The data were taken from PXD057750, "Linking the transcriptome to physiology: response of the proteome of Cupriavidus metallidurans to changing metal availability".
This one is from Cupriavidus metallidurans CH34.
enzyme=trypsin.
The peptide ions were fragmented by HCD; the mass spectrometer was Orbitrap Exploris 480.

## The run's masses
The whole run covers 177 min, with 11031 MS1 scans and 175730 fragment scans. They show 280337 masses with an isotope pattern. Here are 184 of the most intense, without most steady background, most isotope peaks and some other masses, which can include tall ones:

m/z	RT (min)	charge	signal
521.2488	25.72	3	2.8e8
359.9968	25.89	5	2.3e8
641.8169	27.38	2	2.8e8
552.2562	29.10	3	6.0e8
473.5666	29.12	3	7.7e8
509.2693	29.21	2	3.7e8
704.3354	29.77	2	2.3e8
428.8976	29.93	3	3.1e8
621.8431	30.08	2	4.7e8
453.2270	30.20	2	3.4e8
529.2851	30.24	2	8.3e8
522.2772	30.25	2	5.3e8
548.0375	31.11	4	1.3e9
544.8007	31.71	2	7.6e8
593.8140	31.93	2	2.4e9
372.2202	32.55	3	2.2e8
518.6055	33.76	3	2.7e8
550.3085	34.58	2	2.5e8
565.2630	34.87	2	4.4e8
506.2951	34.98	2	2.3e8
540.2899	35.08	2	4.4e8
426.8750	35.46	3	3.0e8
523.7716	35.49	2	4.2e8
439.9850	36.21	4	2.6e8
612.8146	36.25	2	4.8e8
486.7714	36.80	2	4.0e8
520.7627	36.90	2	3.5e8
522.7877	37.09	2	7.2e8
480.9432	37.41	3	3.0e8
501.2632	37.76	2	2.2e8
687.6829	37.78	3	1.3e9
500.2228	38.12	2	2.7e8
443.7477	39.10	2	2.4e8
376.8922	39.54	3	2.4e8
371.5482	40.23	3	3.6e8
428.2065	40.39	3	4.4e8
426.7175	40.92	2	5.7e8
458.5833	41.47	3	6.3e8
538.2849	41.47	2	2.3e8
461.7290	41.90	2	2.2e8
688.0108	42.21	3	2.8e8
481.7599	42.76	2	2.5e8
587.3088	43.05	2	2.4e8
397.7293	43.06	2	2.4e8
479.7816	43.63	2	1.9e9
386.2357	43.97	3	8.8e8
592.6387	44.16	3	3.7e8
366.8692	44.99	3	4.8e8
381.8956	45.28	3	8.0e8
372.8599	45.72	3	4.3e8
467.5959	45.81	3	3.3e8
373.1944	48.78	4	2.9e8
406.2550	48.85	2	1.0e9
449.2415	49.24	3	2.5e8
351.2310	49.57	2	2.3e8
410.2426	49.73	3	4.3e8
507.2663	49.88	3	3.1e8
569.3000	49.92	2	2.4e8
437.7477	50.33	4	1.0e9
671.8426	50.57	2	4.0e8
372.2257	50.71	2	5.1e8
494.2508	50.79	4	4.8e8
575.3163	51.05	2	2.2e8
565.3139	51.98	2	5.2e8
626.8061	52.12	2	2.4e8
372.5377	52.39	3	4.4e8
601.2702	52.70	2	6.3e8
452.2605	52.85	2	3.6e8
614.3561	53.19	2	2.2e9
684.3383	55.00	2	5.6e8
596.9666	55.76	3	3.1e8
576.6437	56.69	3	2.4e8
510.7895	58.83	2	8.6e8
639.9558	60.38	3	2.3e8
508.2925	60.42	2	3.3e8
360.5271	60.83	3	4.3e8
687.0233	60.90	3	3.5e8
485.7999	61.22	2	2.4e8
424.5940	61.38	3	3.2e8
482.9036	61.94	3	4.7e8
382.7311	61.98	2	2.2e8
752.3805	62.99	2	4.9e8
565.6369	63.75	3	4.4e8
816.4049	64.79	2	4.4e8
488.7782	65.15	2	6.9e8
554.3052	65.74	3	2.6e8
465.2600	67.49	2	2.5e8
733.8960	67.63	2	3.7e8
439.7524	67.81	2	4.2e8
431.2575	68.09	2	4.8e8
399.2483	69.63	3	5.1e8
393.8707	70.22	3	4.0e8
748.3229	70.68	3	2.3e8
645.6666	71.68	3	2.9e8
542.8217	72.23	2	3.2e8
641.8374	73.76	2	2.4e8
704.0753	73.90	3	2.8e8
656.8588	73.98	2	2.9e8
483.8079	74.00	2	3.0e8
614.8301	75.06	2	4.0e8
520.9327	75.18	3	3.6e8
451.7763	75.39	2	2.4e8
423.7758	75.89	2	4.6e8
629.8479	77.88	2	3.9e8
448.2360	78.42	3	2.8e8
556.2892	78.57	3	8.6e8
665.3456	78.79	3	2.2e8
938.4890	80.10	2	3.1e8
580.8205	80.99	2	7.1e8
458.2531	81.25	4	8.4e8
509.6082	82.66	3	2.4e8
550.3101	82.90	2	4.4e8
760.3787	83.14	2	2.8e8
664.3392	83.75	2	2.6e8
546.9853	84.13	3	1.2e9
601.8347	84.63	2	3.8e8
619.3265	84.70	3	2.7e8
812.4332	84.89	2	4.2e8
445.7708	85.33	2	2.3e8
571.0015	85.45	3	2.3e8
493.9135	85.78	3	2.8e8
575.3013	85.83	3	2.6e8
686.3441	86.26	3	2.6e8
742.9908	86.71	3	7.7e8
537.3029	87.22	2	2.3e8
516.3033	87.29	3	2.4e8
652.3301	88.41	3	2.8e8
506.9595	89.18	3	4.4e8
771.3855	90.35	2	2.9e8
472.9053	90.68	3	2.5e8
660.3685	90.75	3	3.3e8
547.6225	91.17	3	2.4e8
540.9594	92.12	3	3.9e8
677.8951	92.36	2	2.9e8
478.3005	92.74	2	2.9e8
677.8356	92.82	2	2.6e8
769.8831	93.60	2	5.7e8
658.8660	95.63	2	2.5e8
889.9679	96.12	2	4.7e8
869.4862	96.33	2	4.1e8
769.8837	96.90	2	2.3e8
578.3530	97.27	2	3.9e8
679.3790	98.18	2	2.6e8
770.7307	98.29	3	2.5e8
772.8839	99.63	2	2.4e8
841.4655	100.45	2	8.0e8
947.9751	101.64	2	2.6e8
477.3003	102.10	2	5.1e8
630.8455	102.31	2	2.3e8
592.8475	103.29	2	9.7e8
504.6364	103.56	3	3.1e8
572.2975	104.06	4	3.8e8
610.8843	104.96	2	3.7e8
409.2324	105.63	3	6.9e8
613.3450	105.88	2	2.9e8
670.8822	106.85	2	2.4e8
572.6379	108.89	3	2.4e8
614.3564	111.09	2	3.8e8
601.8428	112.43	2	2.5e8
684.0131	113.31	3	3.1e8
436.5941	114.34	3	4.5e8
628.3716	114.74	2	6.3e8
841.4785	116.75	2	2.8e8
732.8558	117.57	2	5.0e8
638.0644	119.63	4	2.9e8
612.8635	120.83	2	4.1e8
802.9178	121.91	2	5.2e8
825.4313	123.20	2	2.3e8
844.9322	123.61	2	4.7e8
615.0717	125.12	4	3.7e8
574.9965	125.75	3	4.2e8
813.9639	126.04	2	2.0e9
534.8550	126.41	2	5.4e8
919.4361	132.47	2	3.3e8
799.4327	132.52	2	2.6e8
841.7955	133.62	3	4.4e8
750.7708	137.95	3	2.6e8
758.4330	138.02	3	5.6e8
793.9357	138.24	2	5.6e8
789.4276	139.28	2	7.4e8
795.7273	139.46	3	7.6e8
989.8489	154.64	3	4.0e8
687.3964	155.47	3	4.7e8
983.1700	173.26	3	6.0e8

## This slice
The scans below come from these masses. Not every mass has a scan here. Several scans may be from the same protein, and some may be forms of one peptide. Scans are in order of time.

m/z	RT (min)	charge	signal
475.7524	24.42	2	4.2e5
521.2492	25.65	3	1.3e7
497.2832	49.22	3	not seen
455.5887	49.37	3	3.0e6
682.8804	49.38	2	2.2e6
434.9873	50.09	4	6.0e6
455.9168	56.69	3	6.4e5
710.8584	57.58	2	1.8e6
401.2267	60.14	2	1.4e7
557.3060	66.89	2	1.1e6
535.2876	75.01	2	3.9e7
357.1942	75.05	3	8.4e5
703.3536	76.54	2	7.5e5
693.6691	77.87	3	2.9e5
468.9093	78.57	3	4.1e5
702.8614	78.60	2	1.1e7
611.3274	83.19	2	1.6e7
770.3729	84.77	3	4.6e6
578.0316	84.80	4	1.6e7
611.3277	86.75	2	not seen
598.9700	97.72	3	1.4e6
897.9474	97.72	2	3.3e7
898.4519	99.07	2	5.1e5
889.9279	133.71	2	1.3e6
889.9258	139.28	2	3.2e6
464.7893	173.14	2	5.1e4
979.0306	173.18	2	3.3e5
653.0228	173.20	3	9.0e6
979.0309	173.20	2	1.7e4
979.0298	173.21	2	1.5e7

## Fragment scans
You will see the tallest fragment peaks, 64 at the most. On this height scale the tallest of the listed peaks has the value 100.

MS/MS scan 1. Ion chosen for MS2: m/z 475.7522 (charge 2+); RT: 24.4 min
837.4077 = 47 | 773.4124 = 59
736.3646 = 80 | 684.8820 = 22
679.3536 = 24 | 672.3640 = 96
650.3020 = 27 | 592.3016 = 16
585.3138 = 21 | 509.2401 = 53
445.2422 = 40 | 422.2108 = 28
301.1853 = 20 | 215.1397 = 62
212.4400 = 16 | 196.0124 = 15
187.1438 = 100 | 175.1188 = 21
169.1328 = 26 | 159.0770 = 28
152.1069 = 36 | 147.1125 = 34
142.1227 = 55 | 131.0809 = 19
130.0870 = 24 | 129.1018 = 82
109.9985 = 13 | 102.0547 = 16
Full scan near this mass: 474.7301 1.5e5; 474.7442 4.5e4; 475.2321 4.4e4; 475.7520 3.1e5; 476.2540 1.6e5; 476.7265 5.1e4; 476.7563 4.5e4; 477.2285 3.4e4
Likeliest peptide: LTGGLSGM(ox)AK, probability 0.99
Peak annotations: y1-18 = 129.1018, y1-17 = 130.0870, int. TG-28 = 131.0809, y1 = 147.1125, int. TG = 159.0770, a2 = 187.1438, b2 = 215.1397, y3-64 = 301.1853, y4 = 422.2108, y5-64 = 445.2422, y5 = 509.2401, y7 = 679.3536, y8 = 736.3646, y9-64 = 773.4124, y9 = 837.4077

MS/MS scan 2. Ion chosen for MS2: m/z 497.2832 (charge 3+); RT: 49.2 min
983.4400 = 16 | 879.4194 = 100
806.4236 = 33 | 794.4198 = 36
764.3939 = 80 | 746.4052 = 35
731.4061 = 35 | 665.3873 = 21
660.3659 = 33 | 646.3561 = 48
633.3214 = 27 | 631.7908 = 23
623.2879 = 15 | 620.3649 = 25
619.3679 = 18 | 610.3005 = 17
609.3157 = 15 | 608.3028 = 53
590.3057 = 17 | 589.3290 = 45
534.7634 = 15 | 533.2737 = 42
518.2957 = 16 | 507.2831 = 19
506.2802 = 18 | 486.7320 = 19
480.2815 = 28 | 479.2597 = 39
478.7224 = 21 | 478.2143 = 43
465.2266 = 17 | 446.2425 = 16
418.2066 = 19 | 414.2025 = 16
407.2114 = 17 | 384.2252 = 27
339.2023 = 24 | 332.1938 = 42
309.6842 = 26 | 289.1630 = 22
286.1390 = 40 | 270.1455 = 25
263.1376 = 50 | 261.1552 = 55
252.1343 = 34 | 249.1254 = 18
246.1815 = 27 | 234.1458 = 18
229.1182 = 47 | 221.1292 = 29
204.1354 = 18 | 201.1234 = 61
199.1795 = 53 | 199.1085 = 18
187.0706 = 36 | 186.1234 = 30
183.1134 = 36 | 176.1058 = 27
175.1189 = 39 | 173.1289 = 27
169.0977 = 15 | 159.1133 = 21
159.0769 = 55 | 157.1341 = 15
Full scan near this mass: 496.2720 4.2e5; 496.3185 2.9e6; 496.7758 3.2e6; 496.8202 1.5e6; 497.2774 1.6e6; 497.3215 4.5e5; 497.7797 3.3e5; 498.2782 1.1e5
Likeliest peptide: FEK(cam)AIIAAGSQAVK, probability 0.30; alternatively (cam)-FEKAIIAAGSQAVK, probability 0.10
Same sequence; the site is what is uncertain.
Peak annotations, assuming the first: y3^2 = 159.1133, y2 = 246.1815, a2 = 249.1254, b4 = 533.2737, y6 = 589.3290, b5 = 646.3561, y7 = 660.3659, y8 = 731.4061

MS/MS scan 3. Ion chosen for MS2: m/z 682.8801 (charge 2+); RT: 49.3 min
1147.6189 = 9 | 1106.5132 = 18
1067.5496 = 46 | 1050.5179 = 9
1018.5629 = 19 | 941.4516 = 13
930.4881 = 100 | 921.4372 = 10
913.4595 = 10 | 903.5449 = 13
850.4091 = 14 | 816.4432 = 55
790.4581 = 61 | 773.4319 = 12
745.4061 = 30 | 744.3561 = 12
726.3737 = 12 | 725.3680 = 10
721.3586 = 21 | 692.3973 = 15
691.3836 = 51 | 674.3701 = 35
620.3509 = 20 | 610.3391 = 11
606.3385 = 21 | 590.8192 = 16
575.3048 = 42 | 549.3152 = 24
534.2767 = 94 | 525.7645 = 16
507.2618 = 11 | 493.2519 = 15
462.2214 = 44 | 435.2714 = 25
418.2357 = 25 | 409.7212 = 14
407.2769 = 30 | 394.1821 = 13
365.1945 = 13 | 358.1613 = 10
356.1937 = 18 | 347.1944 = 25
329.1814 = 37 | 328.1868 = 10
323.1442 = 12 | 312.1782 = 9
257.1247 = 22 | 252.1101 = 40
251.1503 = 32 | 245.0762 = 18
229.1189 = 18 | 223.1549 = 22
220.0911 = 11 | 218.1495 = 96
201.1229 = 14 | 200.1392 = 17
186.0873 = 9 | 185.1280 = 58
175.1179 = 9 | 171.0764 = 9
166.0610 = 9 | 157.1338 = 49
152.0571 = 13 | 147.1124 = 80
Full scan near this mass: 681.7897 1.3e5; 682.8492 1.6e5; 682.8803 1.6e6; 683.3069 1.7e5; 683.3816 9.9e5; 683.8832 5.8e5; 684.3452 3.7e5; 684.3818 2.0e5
Likeliest peptide: ALLHNAAVIDEAK, probability 0.99
Peak annotations: y1 = 147.1124, a2 = 157.1338, b2 = 185.1280, int. NA = 186.0873, y2-18 = 200.1392, y2-17 = 201.1229, y2 = 218.1495, int. LH-28 = 223.1549, int. ID = 229.1189, int. DE = 245.0762, int. LH = 251.1503, int. HN = 252.1101, int. NAA = 257.1247, int. HNA = 323.1442, int. VID = 328.1868, y3-18 = 329.1814, y3 = 347.1944, int. NAAV = 356.1937, int. IDE = 358.1613, int. LHN = 365.1945, int. HNAA = 394.1821, a4 = 407.2769, b4 = 435.2714, y4 = 462.2214, y10-17^2 = 525.7645, y10^2 = 534.2767, b5 = 549.3152, y5 = 575.3048, y11^2 = 590.8192, b6 = 620.3509, y6 = 674.3701, b7 = 691.3836, y7 = 745.4061, b8-17 = 773.4319, b8 = 790.4581, y8 = 816.4432, b9 = 903.5449, y9-17 = 913.4595, y9 = 930.4881, b10 = 1018.5629, y10-17 = 1050.5179, y10 = 1067.5496, b11 = 1147.6189

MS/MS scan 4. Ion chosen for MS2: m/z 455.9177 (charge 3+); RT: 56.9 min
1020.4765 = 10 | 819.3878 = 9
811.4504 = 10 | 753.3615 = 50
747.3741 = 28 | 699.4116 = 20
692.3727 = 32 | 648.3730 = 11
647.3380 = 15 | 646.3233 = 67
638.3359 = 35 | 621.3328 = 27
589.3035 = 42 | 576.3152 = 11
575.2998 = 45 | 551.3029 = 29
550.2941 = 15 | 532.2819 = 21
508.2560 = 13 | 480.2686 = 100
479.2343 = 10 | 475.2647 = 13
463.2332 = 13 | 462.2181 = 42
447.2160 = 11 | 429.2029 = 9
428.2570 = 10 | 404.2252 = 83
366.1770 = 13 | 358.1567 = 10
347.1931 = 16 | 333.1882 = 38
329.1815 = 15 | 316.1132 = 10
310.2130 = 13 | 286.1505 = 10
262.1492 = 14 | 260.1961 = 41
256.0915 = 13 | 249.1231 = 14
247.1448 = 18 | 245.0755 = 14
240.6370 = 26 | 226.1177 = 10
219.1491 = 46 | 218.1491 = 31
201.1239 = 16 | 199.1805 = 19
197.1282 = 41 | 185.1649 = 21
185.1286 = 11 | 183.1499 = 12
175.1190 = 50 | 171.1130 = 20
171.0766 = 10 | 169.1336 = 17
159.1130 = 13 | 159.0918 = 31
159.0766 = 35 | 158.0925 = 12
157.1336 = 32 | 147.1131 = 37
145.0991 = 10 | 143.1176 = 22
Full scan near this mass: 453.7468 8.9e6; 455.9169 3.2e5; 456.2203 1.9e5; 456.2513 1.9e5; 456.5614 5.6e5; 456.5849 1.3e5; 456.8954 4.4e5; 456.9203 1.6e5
Against scan 3, the neutral mass is about 0.99 Da heavier. Shared peaks include scan 3's b2, y1, y2, y3, y4 and y5. Shifted by that mass: that scan's b5 to 550.2941, b6 to 621.3328, b7 to 692.3727.
Likeliest peptide: ALLHN(deam)AAVIDEAK, probability 0.95
Peak annotations: y1 = 147.1131, a2 = 157.1336, b2 = 185.1286, y2-17 = 201.1239, y2 = 218.1491, int. DEA = 316.1132, y3-18 = 329.1815, y3 = 347.1931, int. IDE = 358.1567, int. LHN(deam) = 366.1770, y4 = 462.2181, b5-18 = 532.2819, b5 = 550.2941, y5 = 575.2998, b6 = 621.3328, b7 = 692.3727

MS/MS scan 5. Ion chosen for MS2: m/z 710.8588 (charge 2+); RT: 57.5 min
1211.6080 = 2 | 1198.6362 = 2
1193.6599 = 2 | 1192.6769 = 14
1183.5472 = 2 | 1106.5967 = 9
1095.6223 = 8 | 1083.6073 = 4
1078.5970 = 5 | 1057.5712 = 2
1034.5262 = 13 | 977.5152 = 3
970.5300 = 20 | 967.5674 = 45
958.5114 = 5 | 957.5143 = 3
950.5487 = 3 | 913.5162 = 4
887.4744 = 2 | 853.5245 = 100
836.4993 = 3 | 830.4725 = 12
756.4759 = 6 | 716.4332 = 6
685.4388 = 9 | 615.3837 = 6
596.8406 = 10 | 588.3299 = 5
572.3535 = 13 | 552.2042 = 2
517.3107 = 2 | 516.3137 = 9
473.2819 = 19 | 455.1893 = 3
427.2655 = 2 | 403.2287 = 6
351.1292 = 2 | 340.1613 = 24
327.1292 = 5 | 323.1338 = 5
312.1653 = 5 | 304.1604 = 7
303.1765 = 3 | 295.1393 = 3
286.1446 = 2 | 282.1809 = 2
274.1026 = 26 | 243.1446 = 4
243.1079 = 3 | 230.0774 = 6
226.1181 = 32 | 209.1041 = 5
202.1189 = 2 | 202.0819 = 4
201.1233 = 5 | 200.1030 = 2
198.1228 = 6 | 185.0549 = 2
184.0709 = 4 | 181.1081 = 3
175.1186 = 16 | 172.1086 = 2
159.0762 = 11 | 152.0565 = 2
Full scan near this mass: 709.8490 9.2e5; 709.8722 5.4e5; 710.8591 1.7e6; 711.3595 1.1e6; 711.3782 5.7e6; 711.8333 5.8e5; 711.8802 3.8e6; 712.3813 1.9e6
Likeliest peptide: SADLGM(ox)NTVLVER, probability 0.99
Peak annotations: b2 = 159.0762, y1 = 175.1186, b3 = 274.1026, y2 = 304.1604, y3 = 403.2287, y4 = 516.3137, y5 = 615.3837, y6 = 716.4332, y7 = 830.4725, y9-64 = 970.5300, y8 = 977.5152, y9 = 1034.5262, y10-64 = 1083.6073, y11-64 = 1198.6362
Probable co-eluting peptide: NDPQNPALVGLQR/2 at m/z 711.38, with b2 = 230.0774, y2 = 303.1765, b3 = 327.1292, b4 = 455.1893, y4 = 473.2819, y5 = 572.3535, y6 = 685.4388, y7 = 756.4759, y8 = 853.5245, y9 = 967.5674, y10 = 1095.6223, y11 = 1192.6769

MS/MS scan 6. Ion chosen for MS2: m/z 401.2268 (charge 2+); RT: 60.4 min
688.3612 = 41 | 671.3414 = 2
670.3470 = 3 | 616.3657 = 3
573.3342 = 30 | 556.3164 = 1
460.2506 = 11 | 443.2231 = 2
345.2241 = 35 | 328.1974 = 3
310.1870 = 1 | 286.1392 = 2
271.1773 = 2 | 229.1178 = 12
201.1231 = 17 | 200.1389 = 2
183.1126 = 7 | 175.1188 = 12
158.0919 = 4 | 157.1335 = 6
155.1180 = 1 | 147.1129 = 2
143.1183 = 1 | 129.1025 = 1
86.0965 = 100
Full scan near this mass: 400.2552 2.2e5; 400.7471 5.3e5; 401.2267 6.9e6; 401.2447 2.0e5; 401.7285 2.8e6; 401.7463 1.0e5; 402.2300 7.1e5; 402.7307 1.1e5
Likeliest peptide: IDLDGLR, probability 0.99
Peak annotations: imm L/I = 86.0965, y1-17 = 158.0919, y1 = 175.1188, a2 = 201.1231, b2 = 229.1178, y2-17 = 271.1773, int. LDG = 286.1392, y3-17 = 328.1974, y3 = 345.2241, y4-17 = 443.2231, y4 = 460.2506, y5 = 573.3342, y6-18 = 670.3470, y6-17 = 671.3414, y6 = 688.3612

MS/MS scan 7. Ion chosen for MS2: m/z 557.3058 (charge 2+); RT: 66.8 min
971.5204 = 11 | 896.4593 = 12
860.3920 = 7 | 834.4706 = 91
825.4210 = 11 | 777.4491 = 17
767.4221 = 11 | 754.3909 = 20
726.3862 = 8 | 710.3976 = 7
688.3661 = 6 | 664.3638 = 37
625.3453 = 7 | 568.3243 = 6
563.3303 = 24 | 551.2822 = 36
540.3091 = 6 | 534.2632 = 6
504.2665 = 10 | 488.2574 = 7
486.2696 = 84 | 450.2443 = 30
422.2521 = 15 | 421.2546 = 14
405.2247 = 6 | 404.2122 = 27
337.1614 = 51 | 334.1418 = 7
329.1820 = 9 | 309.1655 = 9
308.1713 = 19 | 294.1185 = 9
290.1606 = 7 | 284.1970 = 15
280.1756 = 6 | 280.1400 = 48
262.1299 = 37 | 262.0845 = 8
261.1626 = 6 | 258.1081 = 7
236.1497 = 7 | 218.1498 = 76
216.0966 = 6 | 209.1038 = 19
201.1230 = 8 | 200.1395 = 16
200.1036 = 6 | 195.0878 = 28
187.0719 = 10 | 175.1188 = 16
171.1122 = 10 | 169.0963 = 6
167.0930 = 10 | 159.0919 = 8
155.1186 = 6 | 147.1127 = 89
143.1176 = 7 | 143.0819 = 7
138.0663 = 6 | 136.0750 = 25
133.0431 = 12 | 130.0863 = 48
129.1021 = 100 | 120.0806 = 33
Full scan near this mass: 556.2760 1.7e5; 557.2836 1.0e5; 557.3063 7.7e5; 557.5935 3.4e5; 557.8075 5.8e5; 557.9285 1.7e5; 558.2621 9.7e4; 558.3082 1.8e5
Likeliest peptide: AAHGILFGEAK, probability 0.99
Peak annotations: imm F = 120.0806, y1-18 = 129.1021, y1-17 = 130.0863, b2 = 143.0819, int. GI-28 = 143.1176, y1 = 147.1127, int. HG-28 = 167.0930, int. GI = 171.1122, int. GE = 187.0719, int. HG = 195.0878, y2-18 = 200.1395, y2-17 = 201.1230, int. AH = 209.1038, y2 = 218.1498, int. GEA = 258.1081, b3-18 = 262.1299, b3 = 280.1400, int. GIL = 284.1970, int. HGI = 308.1713, a4 = 309.1655, y3-18 = 329.1820, int. FGE = 334.1418, b4 = 337.1614, y4 = 404.2122, int. HGIL = 421.2546, a5 = 422.2521, b5 = 450.2443, y9^2 = 486.2696, y5 = 551.2822, b6 = 563.3303, y6 = 664.3638, b7 = 710.3976, b8 = 767.4221, y7 = 777.4491, y8 = 834.4706, b9 = 896.4593, y9 = 971.5204

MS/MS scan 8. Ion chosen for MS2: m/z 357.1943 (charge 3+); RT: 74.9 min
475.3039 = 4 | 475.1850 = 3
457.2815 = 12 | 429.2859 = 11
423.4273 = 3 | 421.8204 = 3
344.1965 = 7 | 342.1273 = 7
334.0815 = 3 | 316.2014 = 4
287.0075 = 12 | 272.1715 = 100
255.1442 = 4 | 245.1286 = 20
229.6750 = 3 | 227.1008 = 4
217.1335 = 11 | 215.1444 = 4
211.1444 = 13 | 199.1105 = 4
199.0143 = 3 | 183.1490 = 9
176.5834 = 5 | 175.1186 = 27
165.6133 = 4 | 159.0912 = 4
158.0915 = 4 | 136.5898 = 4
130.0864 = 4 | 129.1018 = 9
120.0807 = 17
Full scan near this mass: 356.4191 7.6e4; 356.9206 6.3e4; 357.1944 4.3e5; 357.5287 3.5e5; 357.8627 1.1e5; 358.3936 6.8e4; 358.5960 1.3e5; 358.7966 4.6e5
Likeliest peptide: LPFVPEDPR, probability 0.90
Peak annotations: imm F = 120.0807, y2^2 = 136.5898, y1-17 = 158.0915, y1 = 175.1186, a2 = 183.1490, b2 = 211.1444, int. PF-28 = 217.1335, int. PE = 227.1008, int. PF = 245.1286, y2-17 = 255.1442, y2 = 272.1715, int. PED = 342.1273, int. PFV = 344.1965, a4 = 429.2859, b4 = 457.2815

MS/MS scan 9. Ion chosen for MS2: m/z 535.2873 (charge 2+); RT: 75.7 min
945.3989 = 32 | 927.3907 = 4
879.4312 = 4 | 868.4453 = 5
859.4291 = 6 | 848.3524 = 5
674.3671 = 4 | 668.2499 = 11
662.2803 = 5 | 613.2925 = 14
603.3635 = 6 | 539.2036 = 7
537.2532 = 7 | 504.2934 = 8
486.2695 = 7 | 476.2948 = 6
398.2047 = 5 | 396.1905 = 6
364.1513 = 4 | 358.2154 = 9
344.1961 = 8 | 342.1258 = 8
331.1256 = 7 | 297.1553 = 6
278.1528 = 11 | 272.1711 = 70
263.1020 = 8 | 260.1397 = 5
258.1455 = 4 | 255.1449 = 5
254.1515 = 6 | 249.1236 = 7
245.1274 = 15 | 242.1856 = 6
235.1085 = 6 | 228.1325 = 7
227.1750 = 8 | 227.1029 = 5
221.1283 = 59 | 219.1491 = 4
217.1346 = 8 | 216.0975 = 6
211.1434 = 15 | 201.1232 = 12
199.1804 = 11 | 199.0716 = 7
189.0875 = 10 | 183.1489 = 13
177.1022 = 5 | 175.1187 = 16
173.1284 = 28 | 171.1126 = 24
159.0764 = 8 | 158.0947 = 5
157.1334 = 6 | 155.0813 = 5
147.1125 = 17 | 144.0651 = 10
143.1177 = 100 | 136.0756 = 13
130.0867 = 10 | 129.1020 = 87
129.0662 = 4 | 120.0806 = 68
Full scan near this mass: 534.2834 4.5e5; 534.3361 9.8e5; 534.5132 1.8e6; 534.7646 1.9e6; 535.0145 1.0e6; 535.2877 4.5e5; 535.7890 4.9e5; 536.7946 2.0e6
Same neutral mass as scan 8, in a different charge state. Shared peaks include that scan's b2, y1 and y2.
Likeliest peptide: LPFVPEDPR, probability 0.99
Peak annotations: imm F = 120.0806, y1-17 = 158.0947, y1 = 175.1187, a2 = 183.1489, b2 = 211.1434, y2-17 = 255.1449, y2 = 272.1711, int. PED = 342.1258, int. PFV = 344.1961, b3 = 358.2154, y5 = 613.2925, y7 = 859.4291

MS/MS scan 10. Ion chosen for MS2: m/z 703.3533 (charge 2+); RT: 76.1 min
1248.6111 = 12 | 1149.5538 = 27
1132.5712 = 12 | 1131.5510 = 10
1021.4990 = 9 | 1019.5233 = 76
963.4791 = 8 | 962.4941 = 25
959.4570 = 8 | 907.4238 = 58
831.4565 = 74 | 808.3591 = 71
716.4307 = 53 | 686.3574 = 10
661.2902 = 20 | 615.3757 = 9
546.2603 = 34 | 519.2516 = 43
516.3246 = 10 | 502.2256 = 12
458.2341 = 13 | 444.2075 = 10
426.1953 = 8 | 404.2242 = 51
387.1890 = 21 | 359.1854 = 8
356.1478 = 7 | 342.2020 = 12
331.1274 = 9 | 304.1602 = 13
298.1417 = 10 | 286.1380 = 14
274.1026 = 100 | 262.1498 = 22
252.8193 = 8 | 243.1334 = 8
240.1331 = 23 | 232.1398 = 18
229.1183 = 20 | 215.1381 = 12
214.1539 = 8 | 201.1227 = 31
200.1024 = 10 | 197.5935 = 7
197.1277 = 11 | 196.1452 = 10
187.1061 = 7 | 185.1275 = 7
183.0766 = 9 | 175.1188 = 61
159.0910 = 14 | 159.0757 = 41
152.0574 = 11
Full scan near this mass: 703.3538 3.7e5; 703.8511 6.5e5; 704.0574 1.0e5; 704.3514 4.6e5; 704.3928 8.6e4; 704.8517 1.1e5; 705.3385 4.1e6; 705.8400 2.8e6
Relative to scan 5, the neutral mass is about 15.01 Da lighter. The peaks in common include scan 5's b2, b3, y1, y2, y5 and y6. Moved by the same mass: that scan's y8 to 962.4941, y9 to 1019.5233.
Likeliest peptide: SADLGMN(deam)TVLVER, probability 0.99
Peak annotations: b2 = 159.0757, y1 = 175.1188, int. TV = 201.1227, int. DL = 229.1183, b3 = 274.1026, int. DLG = 286.1380, y2 = 304.1602, int. LVE = 342.2020, b4 = 387.1890, b5-18 = 426.1953, b5 = 444.2075, y5 = 615.3757, y6 = 716.4307, y7 = 831.4565, y8 = 962.4941, y9 = 1019.5233

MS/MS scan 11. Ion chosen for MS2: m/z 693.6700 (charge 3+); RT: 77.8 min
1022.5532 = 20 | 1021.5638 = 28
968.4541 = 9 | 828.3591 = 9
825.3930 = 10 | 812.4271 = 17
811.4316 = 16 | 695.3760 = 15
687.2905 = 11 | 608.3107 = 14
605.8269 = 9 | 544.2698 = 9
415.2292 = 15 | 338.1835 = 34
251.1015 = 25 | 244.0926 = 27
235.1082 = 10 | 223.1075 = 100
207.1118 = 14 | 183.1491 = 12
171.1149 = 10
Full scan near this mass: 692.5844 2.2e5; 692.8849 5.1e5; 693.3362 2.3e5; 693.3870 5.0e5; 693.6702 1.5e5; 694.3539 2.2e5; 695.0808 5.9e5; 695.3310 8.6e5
Likeliest peptide: DQQAFMEAHPIPAVEGPGGK, probability 0.90
Peak annotations: b2 = 244.0926, y5 = 415.2292, y6 = 544.2698, y9 = 811.4316, y11 = 1021.5638

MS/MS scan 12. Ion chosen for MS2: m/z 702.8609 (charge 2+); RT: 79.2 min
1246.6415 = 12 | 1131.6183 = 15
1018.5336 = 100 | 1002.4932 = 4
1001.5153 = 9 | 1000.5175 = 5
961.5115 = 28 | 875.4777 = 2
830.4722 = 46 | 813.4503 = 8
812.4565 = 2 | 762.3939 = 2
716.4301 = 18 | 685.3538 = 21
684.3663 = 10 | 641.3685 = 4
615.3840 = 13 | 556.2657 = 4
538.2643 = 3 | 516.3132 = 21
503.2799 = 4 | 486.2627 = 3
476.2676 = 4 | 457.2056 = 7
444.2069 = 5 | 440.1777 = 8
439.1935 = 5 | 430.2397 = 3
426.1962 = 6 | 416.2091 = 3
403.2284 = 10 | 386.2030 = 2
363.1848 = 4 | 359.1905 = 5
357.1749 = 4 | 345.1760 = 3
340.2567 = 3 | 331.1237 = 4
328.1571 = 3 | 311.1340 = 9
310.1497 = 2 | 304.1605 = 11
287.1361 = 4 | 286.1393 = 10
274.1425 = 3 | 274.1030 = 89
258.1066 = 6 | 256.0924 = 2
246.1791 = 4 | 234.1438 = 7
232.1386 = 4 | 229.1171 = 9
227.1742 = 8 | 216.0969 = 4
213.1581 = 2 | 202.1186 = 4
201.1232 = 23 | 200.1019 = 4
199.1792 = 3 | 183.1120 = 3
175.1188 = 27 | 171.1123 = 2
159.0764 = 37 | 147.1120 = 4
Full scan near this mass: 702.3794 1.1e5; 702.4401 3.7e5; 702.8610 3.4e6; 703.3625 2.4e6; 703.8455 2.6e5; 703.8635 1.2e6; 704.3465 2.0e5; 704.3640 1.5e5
Against scan 10, the neutral mass is about 0.98 Da lighter. The peaks in common include that scan's b2, b3, b5, y1, y2, y5 and y6. Shifted by that mass: that scan's y7 to 830.4722, y8 to 961.5115, y9 to 1018.5336.
Likeliest peptide: SADLGMNTVLVER, probability 0.99
Peak annotations: b2 = 159.0764, int. LG = 171.1123, y1 = 175.1188, int. TV-18 = 183.1120, int. TV = 201.1232, int. VL = 213.1581, int. NT = 216.0969, int. DL = 229.1171, b3-18 = 256.0924, b3 = 274.1030, int. DLG = 286.1393, y2-17 = 287.1361, y2 = 304.1605, int. ADLG = 357.1749, y3-17 = 386.2030, y3 = 403.2284, b5-18 = 426.1962, b5 = 444.2069, y4 = 516.3132, y5 = 615.3840, y6 = 716.4301, y7-18 = 812.4565, y7-17 = 813.4503, y7 = 830.4722, y8 = 961.5115, y9-18 = 1000.5175, y9-17 = 1001.5153, b10 = 1002.4932, y9 = 1018.5336, y10 = 1131.6183, y11 = 1246.6415

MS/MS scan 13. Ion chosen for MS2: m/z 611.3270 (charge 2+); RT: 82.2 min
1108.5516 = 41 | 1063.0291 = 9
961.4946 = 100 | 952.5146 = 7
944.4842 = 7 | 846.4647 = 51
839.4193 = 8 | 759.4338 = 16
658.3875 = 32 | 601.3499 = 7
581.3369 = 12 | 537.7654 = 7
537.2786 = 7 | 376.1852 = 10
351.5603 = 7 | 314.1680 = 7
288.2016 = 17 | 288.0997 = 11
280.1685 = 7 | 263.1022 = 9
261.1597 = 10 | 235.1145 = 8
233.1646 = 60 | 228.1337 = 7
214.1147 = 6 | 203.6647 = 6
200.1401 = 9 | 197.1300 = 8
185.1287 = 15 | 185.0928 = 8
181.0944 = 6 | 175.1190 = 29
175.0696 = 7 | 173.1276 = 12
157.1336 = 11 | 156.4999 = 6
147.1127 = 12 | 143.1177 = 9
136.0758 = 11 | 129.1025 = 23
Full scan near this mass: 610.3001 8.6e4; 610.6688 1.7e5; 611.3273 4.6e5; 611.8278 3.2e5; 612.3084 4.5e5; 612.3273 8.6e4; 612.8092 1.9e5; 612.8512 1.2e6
Likeliest peptide: IFDSTGALELR, probability 0.99
Peak annotations: int. AL-28 = 157.1336, y1 = 175.1190, int. AL = 185.1287, a2 = 233.1646, b2 = 261.1597, int. FD = 263.1022, y2 = 288.2016, int. ALE = 314.1680, b3 = 376.1852, y6 = 658.3875, y7 = 759.4338, y8 = 846.4647, y9 = 961.4946, y10 = 1108.5516

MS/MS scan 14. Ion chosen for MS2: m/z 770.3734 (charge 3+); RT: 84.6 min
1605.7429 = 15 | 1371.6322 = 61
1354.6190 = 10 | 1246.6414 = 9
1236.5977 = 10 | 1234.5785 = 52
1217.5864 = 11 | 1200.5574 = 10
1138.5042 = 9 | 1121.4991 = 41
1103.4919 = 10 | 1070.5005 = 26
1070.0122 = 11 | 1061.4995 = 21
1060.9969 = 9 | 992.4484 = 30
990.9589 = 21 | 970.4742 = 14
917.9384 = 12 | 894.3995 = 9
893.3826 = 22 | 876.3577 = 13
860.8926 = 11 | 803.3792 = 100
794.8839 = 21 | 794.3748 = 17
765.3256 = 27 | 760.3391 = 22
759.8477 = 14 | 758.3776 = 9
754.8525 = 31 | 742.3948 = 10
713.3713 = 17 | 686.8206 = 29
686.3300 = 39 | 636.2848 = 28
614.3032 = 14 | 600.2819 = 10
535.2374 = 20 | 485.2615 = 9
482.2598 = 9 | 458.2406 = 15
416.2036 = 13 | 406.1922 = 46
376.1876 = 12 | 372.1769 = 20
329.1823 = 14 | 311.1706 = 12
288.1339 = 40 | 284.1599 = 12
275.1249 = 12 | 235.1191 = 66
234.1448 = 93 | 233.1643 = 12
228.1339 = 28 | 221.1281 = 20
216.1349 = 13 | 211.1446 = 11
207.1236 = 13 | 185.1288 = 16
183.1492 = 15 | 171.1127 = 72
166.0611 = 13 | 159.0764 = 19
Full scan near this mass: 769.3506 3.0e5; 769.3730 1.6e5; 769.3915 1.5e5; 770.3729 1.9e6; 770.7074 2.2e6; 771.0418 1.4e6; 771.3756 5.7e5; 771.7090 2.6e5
Likeliest peptide: GIGTFLDPHHLEVQETEGDSK, probability 0.99
Peak annotations: int. GT = 159.0764, b2 = 171.1127, int. PH-28 = 207.1236, y2-18 = 216.1349, b3 = 228.1339, y2 = 234.1448, int. PH = 235.1191, int. HH = 275.1249, b4-18 = 311.1706, b4 = 329.1823, int. PHH = 372.1769, int. FLD = 376.1876, y4 = 406.1922, b5-18 = 458.2406, int. PHHL = 485.2615, y5 = 535.2374, int. PHHLE = 614.3032, y6 = 636.2848, y12^2 = 686.3300, int. PHHLEV = 713.3713, y13^2 = 754.8525, y7 = 765.3256, y14-18^2 = 794.3748, y14-18^2+i = 794.8839, y14^2 = 803.3792, y15^2 = 860.8926, y8-17 = 876.3577, y8 = 893.3826, y17^2 = 990.9589, y9 = 992.4484, y19-18^2 = 1060.9969, y19-17^2 = 1061.4995, y19^2 = 1070.0122, y10-18 = 1103.4919, y10 = 1121.4991, y11 = 1234.5785, y12-17 = 1354.6190, y12 = 1371.6322, y14 = 1605.7429

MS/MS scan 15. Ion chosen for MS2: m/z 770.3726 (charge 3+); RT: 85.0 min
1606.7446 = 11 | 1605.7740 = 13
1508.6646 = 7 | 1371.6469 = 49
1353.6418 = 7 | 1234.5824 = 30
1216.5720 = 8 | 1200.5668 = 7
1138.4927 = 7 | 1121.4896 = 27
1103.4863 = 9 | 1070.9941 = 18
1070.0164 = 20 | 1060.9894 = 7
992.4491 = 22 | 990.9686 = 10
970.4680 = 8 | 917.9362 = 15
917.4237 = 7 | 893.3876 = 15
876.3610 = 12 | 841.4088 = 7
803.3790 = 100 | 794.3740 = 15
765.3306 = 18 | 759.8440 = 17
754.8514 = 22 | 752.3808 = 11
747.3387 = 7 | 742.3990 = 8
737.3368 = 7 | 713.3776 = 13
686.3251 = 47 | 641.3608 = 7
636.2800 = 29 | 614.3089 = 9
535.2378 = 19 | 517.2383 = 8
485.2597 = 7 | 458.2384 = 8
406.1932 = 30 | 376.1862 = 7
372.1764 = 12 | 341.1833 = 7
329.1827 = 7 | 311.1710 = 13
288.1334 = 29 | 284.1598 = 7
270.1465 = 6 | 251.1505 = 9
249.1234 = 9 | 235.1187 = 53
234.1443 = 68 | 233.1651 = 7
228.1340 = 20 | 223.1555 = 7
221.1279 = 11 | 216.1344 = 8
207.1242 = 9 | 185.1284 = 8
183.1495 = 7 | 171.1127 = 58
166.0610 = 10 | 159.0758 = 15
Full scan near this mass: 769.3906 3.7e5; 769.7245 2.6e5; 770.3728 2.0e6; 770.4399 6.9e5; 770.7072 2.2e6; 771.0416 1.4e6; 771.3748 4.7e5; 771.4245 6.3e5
Same precursor as scan 14 and at about the same time. Shared peaks include scan 14's y11, y12, y12^2, y13^2, y14, y14^2, y17^2 and y19^2.
Likeliest peptide: GIGTFLDPHHLEVQETEGDSK, probability 0.99
Peak annotations: int. GT = 159.0758, b2 = 171.1127, int. PH-28 = 207.1242, y2-18 = 216.1344, int. TF-28 = 221.1279, int. HL-28 = 223.1555, b3 = 228.1340, y2 = 234.1443, int. PH = 235.1187, int. TF = 249.1234, int. HL = 251.1505, b4-18 = 311.1710, b4 = 329.1827, int. PHH = 372.1764, int. FLD = 376.1862, y4 = 406.1932, b5-18 = 458.2384, int. PHHL = 485.2597, y5 = 535.2378, int. PHHLE = 614.3089, y6 = 636.2800, y12^2 = 686.3251, int. PHHLEV = 713.3776, y13^2 = 754.8514, y7 = 765.3306, y14-18^2 = 794.3740, y14^2 = 803.3790, y8-17 = 876.3610, y8 = 893.3876, y16^2 = 917.4237, y17^2 = 990.9686, y9 = 992.4491, y19-18^2 = 1060.9894, y19^2 = 1070.0164, y10-18 = 1103.4863, y10 = 1121.4896, y11-18 = 1216.5720, y11 = 1234.5824, y12-18 = 1353.6418, y12 = 1371.6469, y14 = 1605.7740

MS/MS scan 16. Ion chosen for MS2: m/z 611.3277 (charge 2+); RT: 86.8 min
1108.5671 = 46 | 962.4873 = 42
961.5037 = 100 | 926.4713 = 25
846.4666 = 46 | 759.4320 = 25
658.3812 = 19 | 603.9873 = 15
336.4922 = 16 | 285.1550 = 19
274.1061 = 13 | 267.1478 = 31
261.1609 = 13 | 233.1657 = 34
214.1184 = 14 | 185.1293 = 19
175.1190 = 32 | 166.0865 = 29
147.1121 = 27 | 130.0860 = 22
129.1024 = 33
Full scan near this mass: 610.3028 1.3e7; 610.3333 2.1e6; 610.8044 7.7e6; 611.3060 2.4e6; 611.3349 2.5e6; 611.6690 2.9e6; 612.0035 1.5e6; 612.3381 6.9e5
Same precursor as scan 13, but 5 min later. Shared peaks include that scan's b2, y1, y6, y7, y8, y9 and y10.
Likeliest peptide: IFDSTGALELR, probability 0.99
Peak annotations: y1 = 175.1190, int. AL = 185.1293, a2 = 233.1657, b2 = 261.1609, y6 = 658.3812, y7 = 759.4320, y8 = 846.4666, y9 = 961.5037, y10 = 1108.5671

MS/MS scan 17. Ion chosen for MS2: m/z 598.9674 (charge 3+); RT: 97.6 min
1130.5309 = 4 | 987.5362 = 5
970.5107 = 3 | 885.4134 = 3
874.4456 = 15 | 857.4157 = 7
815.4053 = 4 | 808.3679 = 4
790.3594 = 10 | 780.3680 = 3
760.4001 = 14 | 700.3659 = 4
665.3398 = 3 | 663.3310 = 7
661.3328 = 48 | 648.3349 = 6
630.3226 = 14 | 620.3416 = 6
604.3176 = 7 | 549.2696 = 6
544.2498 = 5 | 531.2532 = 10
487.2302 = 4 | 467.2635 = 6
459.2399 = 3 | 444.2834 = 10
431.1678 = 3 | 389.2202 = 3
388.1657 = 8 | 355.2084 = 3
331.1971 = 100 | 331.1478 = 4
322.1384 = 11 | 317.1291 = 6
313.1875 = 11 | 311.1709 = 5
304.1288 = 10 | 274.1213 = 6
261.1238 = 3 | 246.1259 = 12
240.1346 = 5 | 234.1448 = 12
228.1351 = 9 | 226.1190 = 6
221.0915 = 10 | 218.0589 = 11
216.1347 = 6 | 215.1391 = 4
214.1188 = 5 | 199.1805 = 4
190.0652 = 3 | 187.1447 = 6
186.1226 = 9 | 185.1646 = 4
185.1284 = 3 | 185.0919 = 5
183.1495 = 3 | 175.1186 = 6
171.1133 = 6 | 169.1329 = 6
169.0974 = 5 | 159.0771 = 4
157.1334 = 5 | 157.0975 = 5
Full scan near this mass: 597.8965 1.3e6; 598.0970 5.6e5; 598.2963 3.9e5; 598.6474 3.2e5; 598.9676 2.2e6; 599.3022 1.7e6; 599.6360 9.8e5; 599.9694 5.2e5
Likeliest peptide: YGTLGGVC(cam)LNVGC(cam)IPSK, probability 0.99
Peak annotations: y3-18^2 = 157.0975, int. GT = 159.0771, int. LG = 171.1133, int. PS = 185.0919, int. NV-28 = 186.1226, int. TL-28 = 187.1447, int. GC(cam)-28 = 190.0652, int. NV = 214.1188, int. TL = 215.1391, y2-18 = 216.1347, int. GC(cam) = 218.0589, b2 = 221.0915, int. LN = 228.1351, y2 = 234.1448, int. C(cam)L-28 = 246.1259, int. C(cam)L = 274.1213, b3-18 = 304.1288, y3-18 = 313.1875, int. GVC(cam) = 317.1291, b3 = 322.1384, y3 = 331.1971, int. C(cam)LN = 388.1657, int. NVGC(cam) = 431.1678, y4 = 444.2834, int. VC(cam)LN = 487.2302, b6-18 = 531.2532, b6 = 549.2696, y5 = 604.3176, a7 = 620.3416, b7-18 = 630.3226, b7 = 648.3349, y6 = 661.3328, y7 = 760.4001, a8 = 780.3680, b8-18 = 790.3594, b8 = 808.3679, y8-17 = 857.4157, y8 = 874.4456, y9-17 = 970.5107, y9 = 987.5362, y10-17 = 1130.5309

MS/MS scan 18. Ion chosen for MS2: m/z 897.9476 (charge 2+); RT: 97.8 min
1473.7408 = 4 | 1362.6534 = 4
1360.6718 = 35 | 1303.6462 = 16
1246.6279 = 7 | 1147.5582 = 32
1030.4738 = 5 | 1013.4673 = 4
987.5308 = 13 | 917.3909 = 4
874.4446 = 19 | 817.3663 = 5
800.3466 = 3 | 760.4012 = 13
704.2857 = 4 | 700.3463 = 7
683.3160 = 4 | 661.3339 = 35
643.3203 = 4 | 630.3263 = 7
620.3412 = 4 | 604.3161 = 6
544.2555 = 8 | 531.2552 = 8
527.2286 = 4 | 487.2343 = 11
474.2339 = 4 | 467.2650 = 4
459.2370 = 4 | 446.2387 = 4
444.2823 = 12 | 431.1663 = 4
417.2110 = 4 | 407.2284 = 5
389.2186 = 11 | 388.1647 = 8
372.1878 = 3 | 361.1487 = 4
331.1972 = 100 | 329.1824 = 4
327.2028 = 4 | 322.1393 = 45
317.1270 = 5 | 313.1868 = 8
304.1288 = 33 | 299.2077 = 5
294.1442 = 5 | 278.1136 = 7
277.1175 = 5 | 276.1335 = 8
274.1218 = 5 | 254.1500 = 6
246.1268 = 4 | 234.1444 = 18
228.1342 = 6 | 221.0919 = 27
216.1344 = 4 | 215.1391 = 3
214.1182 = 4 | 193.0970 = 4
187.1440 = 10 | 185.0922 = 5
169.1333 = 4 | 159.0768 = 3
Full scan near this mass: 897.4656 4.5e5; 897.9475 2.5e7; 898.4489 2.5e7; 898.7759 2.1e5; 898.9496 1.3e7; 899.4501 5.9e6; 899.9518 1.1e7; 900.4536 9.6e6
The same neutral mass as scan 17, at another charge and at about the same time. Recurring here: scan 17's y2, y3, y4, y5, y6, y7, y8 and y9.
Likeliest peptide: YGTLGGVC(cam)LNVGC(cam)IPSK, probability 0.99
Peak annotations: int. GT = 159.0768, int. PS = 185.0922, int. TL-28 = 187.1440, a2 = 193.0970, int. NV = 214.1182, int. TL = 215.1391, y2-18 = 216.1344, b2 = 221.0919, int. LN = 228.1342, y2 = 234.1444, int. C(cam)L-28 = 246.1268, int. C(cam)L = 274.1218, a3 = 294.1442, b3-18 = 304.1288, y3-18 = 313.1868, int. GVC(cam) = 317.1270, b3 = 322.1393, int. LNV = 327.2028, int. GTLG = 329.1824, y3 = 331.1972, int. C(cam)LN = 388.1647, b4-18 = 417.2110, y4 = 444.2823, b5-18 = 474.2339, int. VC(cam)LN = 487.2343, b6-18 = 531.2552, y5 = 604.3161, b7-18 = 630.3263, y6-18 = 643.3203, y6 = 661.3339, y7 = 760.4012, y8 = 874.4446, y9 = 987.5308, y10 = 1147.5582, y11 = 1246.6279, y12 = 1303.6462, y13 = 1360.6718, y14 = 1473.7408

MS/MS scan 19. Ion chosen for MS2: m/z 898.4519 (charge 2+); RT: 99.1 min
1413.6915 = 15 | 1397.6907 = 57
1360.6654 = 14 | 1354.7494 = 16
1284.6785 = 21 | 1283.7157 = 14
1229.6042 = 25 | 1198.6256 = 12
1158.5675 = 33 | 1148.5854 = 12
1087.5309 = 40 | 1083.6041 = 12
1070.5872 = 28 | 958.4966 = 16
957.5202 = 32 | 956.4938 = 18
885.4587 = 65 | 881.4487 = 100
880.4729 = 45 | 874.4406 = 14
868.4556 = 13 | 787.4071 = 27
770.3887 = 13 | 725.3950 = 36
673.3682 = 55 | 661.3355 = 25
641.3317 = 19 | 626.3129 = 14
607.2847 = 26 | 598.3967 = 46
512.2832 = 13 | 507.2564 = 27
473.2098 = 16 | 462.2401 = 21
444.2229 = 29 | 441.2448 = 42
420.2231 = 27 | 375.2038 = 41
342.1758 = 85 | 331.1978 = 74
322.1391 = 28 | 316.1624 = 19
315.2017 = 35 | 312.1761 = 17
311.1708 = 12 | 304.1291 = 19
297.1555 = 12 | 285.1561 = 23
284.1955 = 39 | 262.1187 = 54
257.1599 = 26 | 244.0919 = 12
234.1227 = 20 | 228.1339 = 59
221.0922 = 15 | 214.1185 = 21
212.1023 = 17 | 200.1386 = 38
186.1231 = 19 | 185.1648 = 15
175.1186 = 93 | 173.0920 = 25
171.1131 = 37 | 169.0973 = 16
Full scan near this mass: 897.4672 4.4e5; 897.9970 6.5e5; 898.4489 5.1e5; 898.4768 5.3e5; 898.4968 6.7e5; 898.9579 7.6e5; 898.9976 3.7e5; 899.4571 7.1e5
Likeliest peptide: YGTLGGVC(cam)LNVGC(cam)IPSK with an M+1 precursor, probability 0.75
Peak annotations: b2 = 221.0922, b3-18 = 304.1291, b3 = 322.1391, y3 = 331.1978, y6 = 661.3355, y8 = 874.4406, y11-17 = 1229.6042, y13 = 1360.6654

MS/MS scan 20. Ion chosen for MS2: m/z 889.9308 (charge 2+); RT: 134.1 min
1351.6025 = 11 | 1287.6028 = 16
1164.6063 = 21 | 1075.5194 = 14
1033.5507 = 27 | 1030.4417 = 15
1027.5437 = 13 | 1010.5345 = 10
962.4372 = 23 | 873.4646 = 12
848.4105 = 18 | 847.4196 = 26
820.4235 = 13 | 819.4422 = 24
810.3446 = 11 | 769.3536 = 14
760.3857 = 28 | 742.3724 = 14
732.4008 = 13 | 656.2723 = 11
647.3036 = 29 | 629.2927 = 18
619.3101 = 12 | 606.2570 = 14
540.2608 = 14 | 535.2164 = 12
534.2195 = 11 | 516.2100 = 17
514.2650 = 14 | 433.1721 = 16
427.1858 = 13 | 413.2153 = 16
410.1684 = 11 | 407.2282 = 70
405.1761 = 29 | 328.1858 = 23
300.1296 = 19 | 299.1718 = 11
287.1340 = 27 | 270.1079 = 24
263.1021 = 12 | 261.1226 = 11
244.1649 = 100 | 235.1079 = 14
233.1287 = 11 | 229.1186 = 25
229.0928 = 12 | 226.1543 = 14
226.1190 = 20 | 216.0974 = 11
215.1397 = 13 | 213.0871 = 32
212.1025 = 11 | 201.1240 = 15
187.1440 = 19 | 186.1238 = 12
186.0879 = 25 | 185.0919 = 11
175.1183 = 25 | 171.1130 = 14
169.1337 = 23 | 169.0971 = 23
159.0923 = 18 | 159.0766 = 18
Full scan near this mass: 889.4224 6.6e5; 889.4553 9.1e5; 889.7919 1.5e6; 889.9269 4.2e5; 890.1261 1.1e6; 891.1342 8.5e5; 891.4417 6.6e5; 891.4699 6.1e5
Likeliest peptide: LDVVEM(ox)LDGLMQGADR with an M+1 precursor, probability 0.90
Peak annotations: y1 = 175.1183, a2 = 201.1240, b2 = 229.1186, b3 = 328.1858, y8 = 847.4196, y9 = 962.4372, y10 = 1075.5194, y12-64 = 1287.6028, y12 = 1351.6025

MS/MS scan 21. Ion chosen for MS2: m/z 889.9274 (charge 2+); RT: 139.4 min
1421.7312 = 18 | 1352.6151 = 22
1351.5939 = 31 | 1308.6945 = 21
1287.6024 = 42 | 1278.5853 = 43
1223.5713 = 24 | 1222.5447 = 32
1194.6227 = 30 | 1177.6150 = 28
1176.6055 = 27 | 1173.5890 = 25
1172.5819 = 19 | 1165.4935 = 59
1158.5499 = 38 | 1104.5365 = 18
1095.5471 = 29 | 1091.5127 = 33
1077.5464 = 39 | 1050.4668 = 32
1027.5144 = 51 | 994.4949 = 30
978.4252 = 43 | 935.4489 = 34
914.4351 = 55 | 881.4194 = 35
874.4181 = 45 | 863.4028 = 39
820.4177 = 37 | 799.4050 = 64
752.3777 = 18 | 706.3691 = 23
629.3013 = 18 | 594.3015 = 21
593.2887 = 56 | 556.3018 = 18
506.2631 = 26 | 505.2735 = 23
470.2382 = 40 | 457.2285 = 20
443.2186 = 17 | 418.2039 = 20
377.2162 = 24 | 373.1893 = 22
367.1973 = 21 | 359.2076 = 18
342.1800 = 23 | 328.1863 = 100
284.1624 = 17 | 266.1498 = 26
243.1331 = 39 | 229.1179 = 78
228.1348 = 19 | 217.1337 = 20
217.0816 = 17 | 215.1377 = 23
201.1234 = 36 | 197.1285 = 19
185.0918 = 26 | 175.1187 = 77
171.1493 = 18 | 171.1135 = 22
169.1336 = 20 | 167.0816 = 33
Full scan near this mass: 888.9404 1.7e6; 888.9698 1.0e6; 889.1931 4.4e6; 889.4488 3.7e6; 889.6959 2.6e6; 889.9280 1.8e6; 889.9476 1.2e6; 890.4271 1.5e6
Likeliest peptide: LDVVEMLDGLM(ox)QGADR with an M+1 precursor, probability 0.99
Peak annotations: y1 = 175.1187, a2 = 201.1234, b2 = 229.1179, b3 = 328.1863, y4 = 418.2039, b5 = 556.3018, y6-64 = 629.3013, y8-64 = 799.4050, y8 = 863.4028, y9-64 = 914.4351, y9 = 978.4252, y10-64 = 1027.5144, y10 = 1091.5127, y11-64 = 1158.5499, y11 = 1222.5447, y12-64 = 1287.6024, y12 = 1351.5939

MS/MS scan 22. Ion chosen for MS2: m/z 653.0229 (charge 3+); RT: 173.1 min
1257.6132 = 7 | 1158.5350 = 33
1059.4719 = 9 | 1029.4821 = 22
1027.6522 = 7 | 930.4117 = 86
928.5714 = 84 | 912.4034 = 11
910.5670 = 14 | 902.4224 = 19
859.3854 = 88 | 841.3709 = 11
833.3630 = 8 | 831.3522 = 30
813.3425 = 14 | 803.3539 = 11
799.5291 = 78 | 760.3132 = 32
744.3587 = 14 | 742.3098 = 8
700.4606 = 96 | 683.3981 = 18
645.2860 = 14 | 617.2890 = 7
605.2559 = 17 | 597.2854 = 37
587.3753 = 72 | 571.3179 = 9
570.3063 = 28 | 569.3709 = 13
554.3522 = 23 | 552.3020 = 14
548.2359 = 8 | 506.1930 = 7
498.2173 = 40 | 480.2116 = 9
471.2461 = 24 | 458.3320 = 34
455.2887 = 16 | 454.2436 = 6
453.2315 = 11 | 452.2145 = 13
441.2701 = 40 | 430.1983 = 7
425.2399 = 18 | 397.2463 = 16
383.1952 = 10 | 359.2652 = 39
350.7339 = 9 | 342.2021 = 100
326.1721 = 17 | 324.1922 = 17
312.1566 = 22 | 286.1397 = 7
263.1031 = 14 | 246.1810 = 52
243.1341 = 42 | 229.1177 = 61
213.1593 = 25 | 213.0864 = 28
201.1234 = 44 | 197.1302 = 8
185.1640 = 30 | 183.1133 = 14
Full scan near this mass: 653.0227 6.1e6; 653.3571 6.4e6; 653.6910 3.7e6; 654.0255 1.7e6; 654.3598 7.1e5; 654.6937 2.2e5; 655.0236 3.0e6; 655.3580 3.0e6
Likeliest peptide: VPDIGDFDAVEVIEVLVK, probability 0.99
Peak annotations: int. VI-28 = 185.1640, b2 = 197.1302, int. DI-28 = 201.1234, int. PD = 213.0864, int. VI = 213.1593, int. DI = 229.1177, int. IE = 243.1341, y2 = 246.1810, int. DF = 263.1031, int. DIG = 286.1397, b3 = 312.1566, int. EVI-18 = 324.1922, int. PDI = 326.1721, int. EVI = 342.2021, y6^2 = 350.7339, y3 = 359.2652, int. PDIG = 383.1952, a4 = 397.2463, b4 = 425.2399, int. VEVI = 441.2701, int. IEVL = 455.2887, y4 = 458.3320, int. EVIE = 471.2461, int. PDIGD = 498.2173, y5-18 = 569.3709, y5 = 587.3753, b6 = 597.2854, int. PDIGDF = 645.2860, y6 = 700.4606, b7 = 744.3587, y7 = 799.5291, b8-18 = 841.3709, b8 = 859.3854, a9 = 902.4224, y8-18 = 910.5670, b9-18 = 912.4034, y8 = 928.5714, b9 = 930.4117, y9 = 1027.6522, b10 = 1029.4821, b11 = 1158.5350, b12 = 1257.6132

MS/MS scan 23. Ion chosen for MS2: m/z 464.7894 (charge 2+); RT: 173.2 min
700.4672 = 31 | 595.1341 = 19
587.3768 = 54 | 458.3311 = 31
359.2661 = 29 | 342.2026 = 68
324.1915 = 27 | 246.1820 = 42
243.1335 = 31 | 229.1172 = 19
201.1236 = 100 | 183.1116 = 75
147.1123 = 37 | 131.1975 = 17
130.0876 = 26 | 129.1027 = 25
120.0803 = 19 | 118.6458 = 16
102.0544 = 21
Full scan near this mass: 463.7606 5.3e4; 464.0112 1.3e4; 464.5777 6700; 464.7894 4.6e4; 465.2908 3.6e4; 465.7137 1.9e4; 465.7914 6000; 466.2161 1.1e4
Relative to scan 22, this peptide measures about 1028.48 Da lighter. Shared peaks include scan 22's y2, y3, y4, y5 and y6.
Likeliest peptide: EVIEVLVK, probability 0.99
Peak annotations: a1 = 102.0544, y1-18 = 129.1027, y1-17 = 130.0876, y1 = 147.1123, a2 = 201.1236, b2 = 229.1172, int. IE = 243.1335, y2 = 246.1820, b3-18 = 324.1915, b3 = 342.2026, y3 = 359.2661, y4 = 458.3311, y5 = 587.3768, y6 = 700.4672

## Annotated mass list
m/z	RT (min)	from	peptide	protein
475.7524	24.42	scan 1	LTGGLSGM(ox)AK	lpdA
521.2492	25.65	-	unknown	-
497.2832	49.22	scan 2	FEK(cam)AIIAAGSQAVK (only a guess)	lpdA, if the peptide is right
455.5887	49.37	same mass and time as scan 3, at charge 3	ALLHNAAVIDEAK	lpdA
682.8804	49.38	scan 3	ALLHNAAVIDEAK	lpdA
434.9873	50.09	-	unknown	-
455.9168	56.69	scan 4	ALLHN(deam)AAVIDEAK	lpdA
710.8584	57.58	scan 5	SADLGM(ox)NTVLVER	lpdA
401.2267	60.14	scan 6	IDLDGLR	lpdA
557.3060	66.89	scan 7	AAHGILFGEAK	lpdA
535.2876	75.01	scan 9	LPFVPEDPR	lpdA
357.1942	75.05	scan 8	LPFVPEDPR	lpdA
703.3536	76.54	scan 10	SADLGMN(deam)TVLVER	lpdA
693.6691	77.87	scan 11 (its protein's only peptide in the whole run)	DQQAFMEAHPIPAVEGPGGK	Chromosome partitioning protein ParB (Q1LL83) (rests on one peptide)
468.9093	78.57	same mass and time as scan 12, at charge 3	SADLGMNTVLVER	lpdA
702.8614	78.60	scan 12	SADLGMNTVLVER	lpdA
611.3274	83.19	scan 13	IFDSTGALELR	lpdA
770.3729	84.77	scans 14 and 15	GIGTFLDPHHLEVQETEGDSK	lpdA
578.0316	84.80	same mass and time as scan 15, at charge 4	GIGTFLDPHHLEVQETEGDSK	lpdA
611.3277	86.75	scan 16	IFDSTGALELR	lpdA
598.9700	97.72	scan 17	YGTLGGVC(cam)LNVGC(cam)IPSK	lpdA
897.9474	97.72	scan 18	YGTLGGVC(cam)LNVGC(cam)IPSK	lpdA
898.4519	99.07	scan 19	YGTLGGVC(cam)LNVGC(cam)IPSK with an M+1 precursor (uncertain)	lpdA, if the peptide is right
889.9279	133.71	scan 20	LDVVEM(ox)LDGLMQGADR with an M+1 precursor	lpdA
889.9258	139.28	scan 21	LDVVEMLDGLM(ox)QGADR with an M+1 precursor	lpdA
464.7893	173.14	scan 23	EVIEVLVK	lpdA
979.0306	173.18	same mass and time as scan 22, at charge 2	VPDIGDFDAVEVIEVLVK	lpdA
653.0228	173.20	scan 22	VPDIGDFDAVEVIEVLVK	lpdA
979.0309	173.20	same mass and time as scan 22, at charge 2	VPDIGDFDAVEVIEVLVK	lpdA
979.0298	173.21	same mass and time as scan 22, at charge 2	VPDIGDFDAVEVIEVLVK	lpdA

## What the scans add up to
- Scans 1, 3, 4, 5, 6, 7, 8, 9, 10, 12, 13, 14, 15, 16, 17, 18, 20, 21, 22 and 23: 12 peptides of Dihydrolipoyl dehydrogenase (lpdA, Q1LP41). These scans cover residues 8-25, 137-179, 182-199, 209-218, 227-247, 272-291 and 320-335 of its 592 residues. Scans 2 and 19 may belong here too.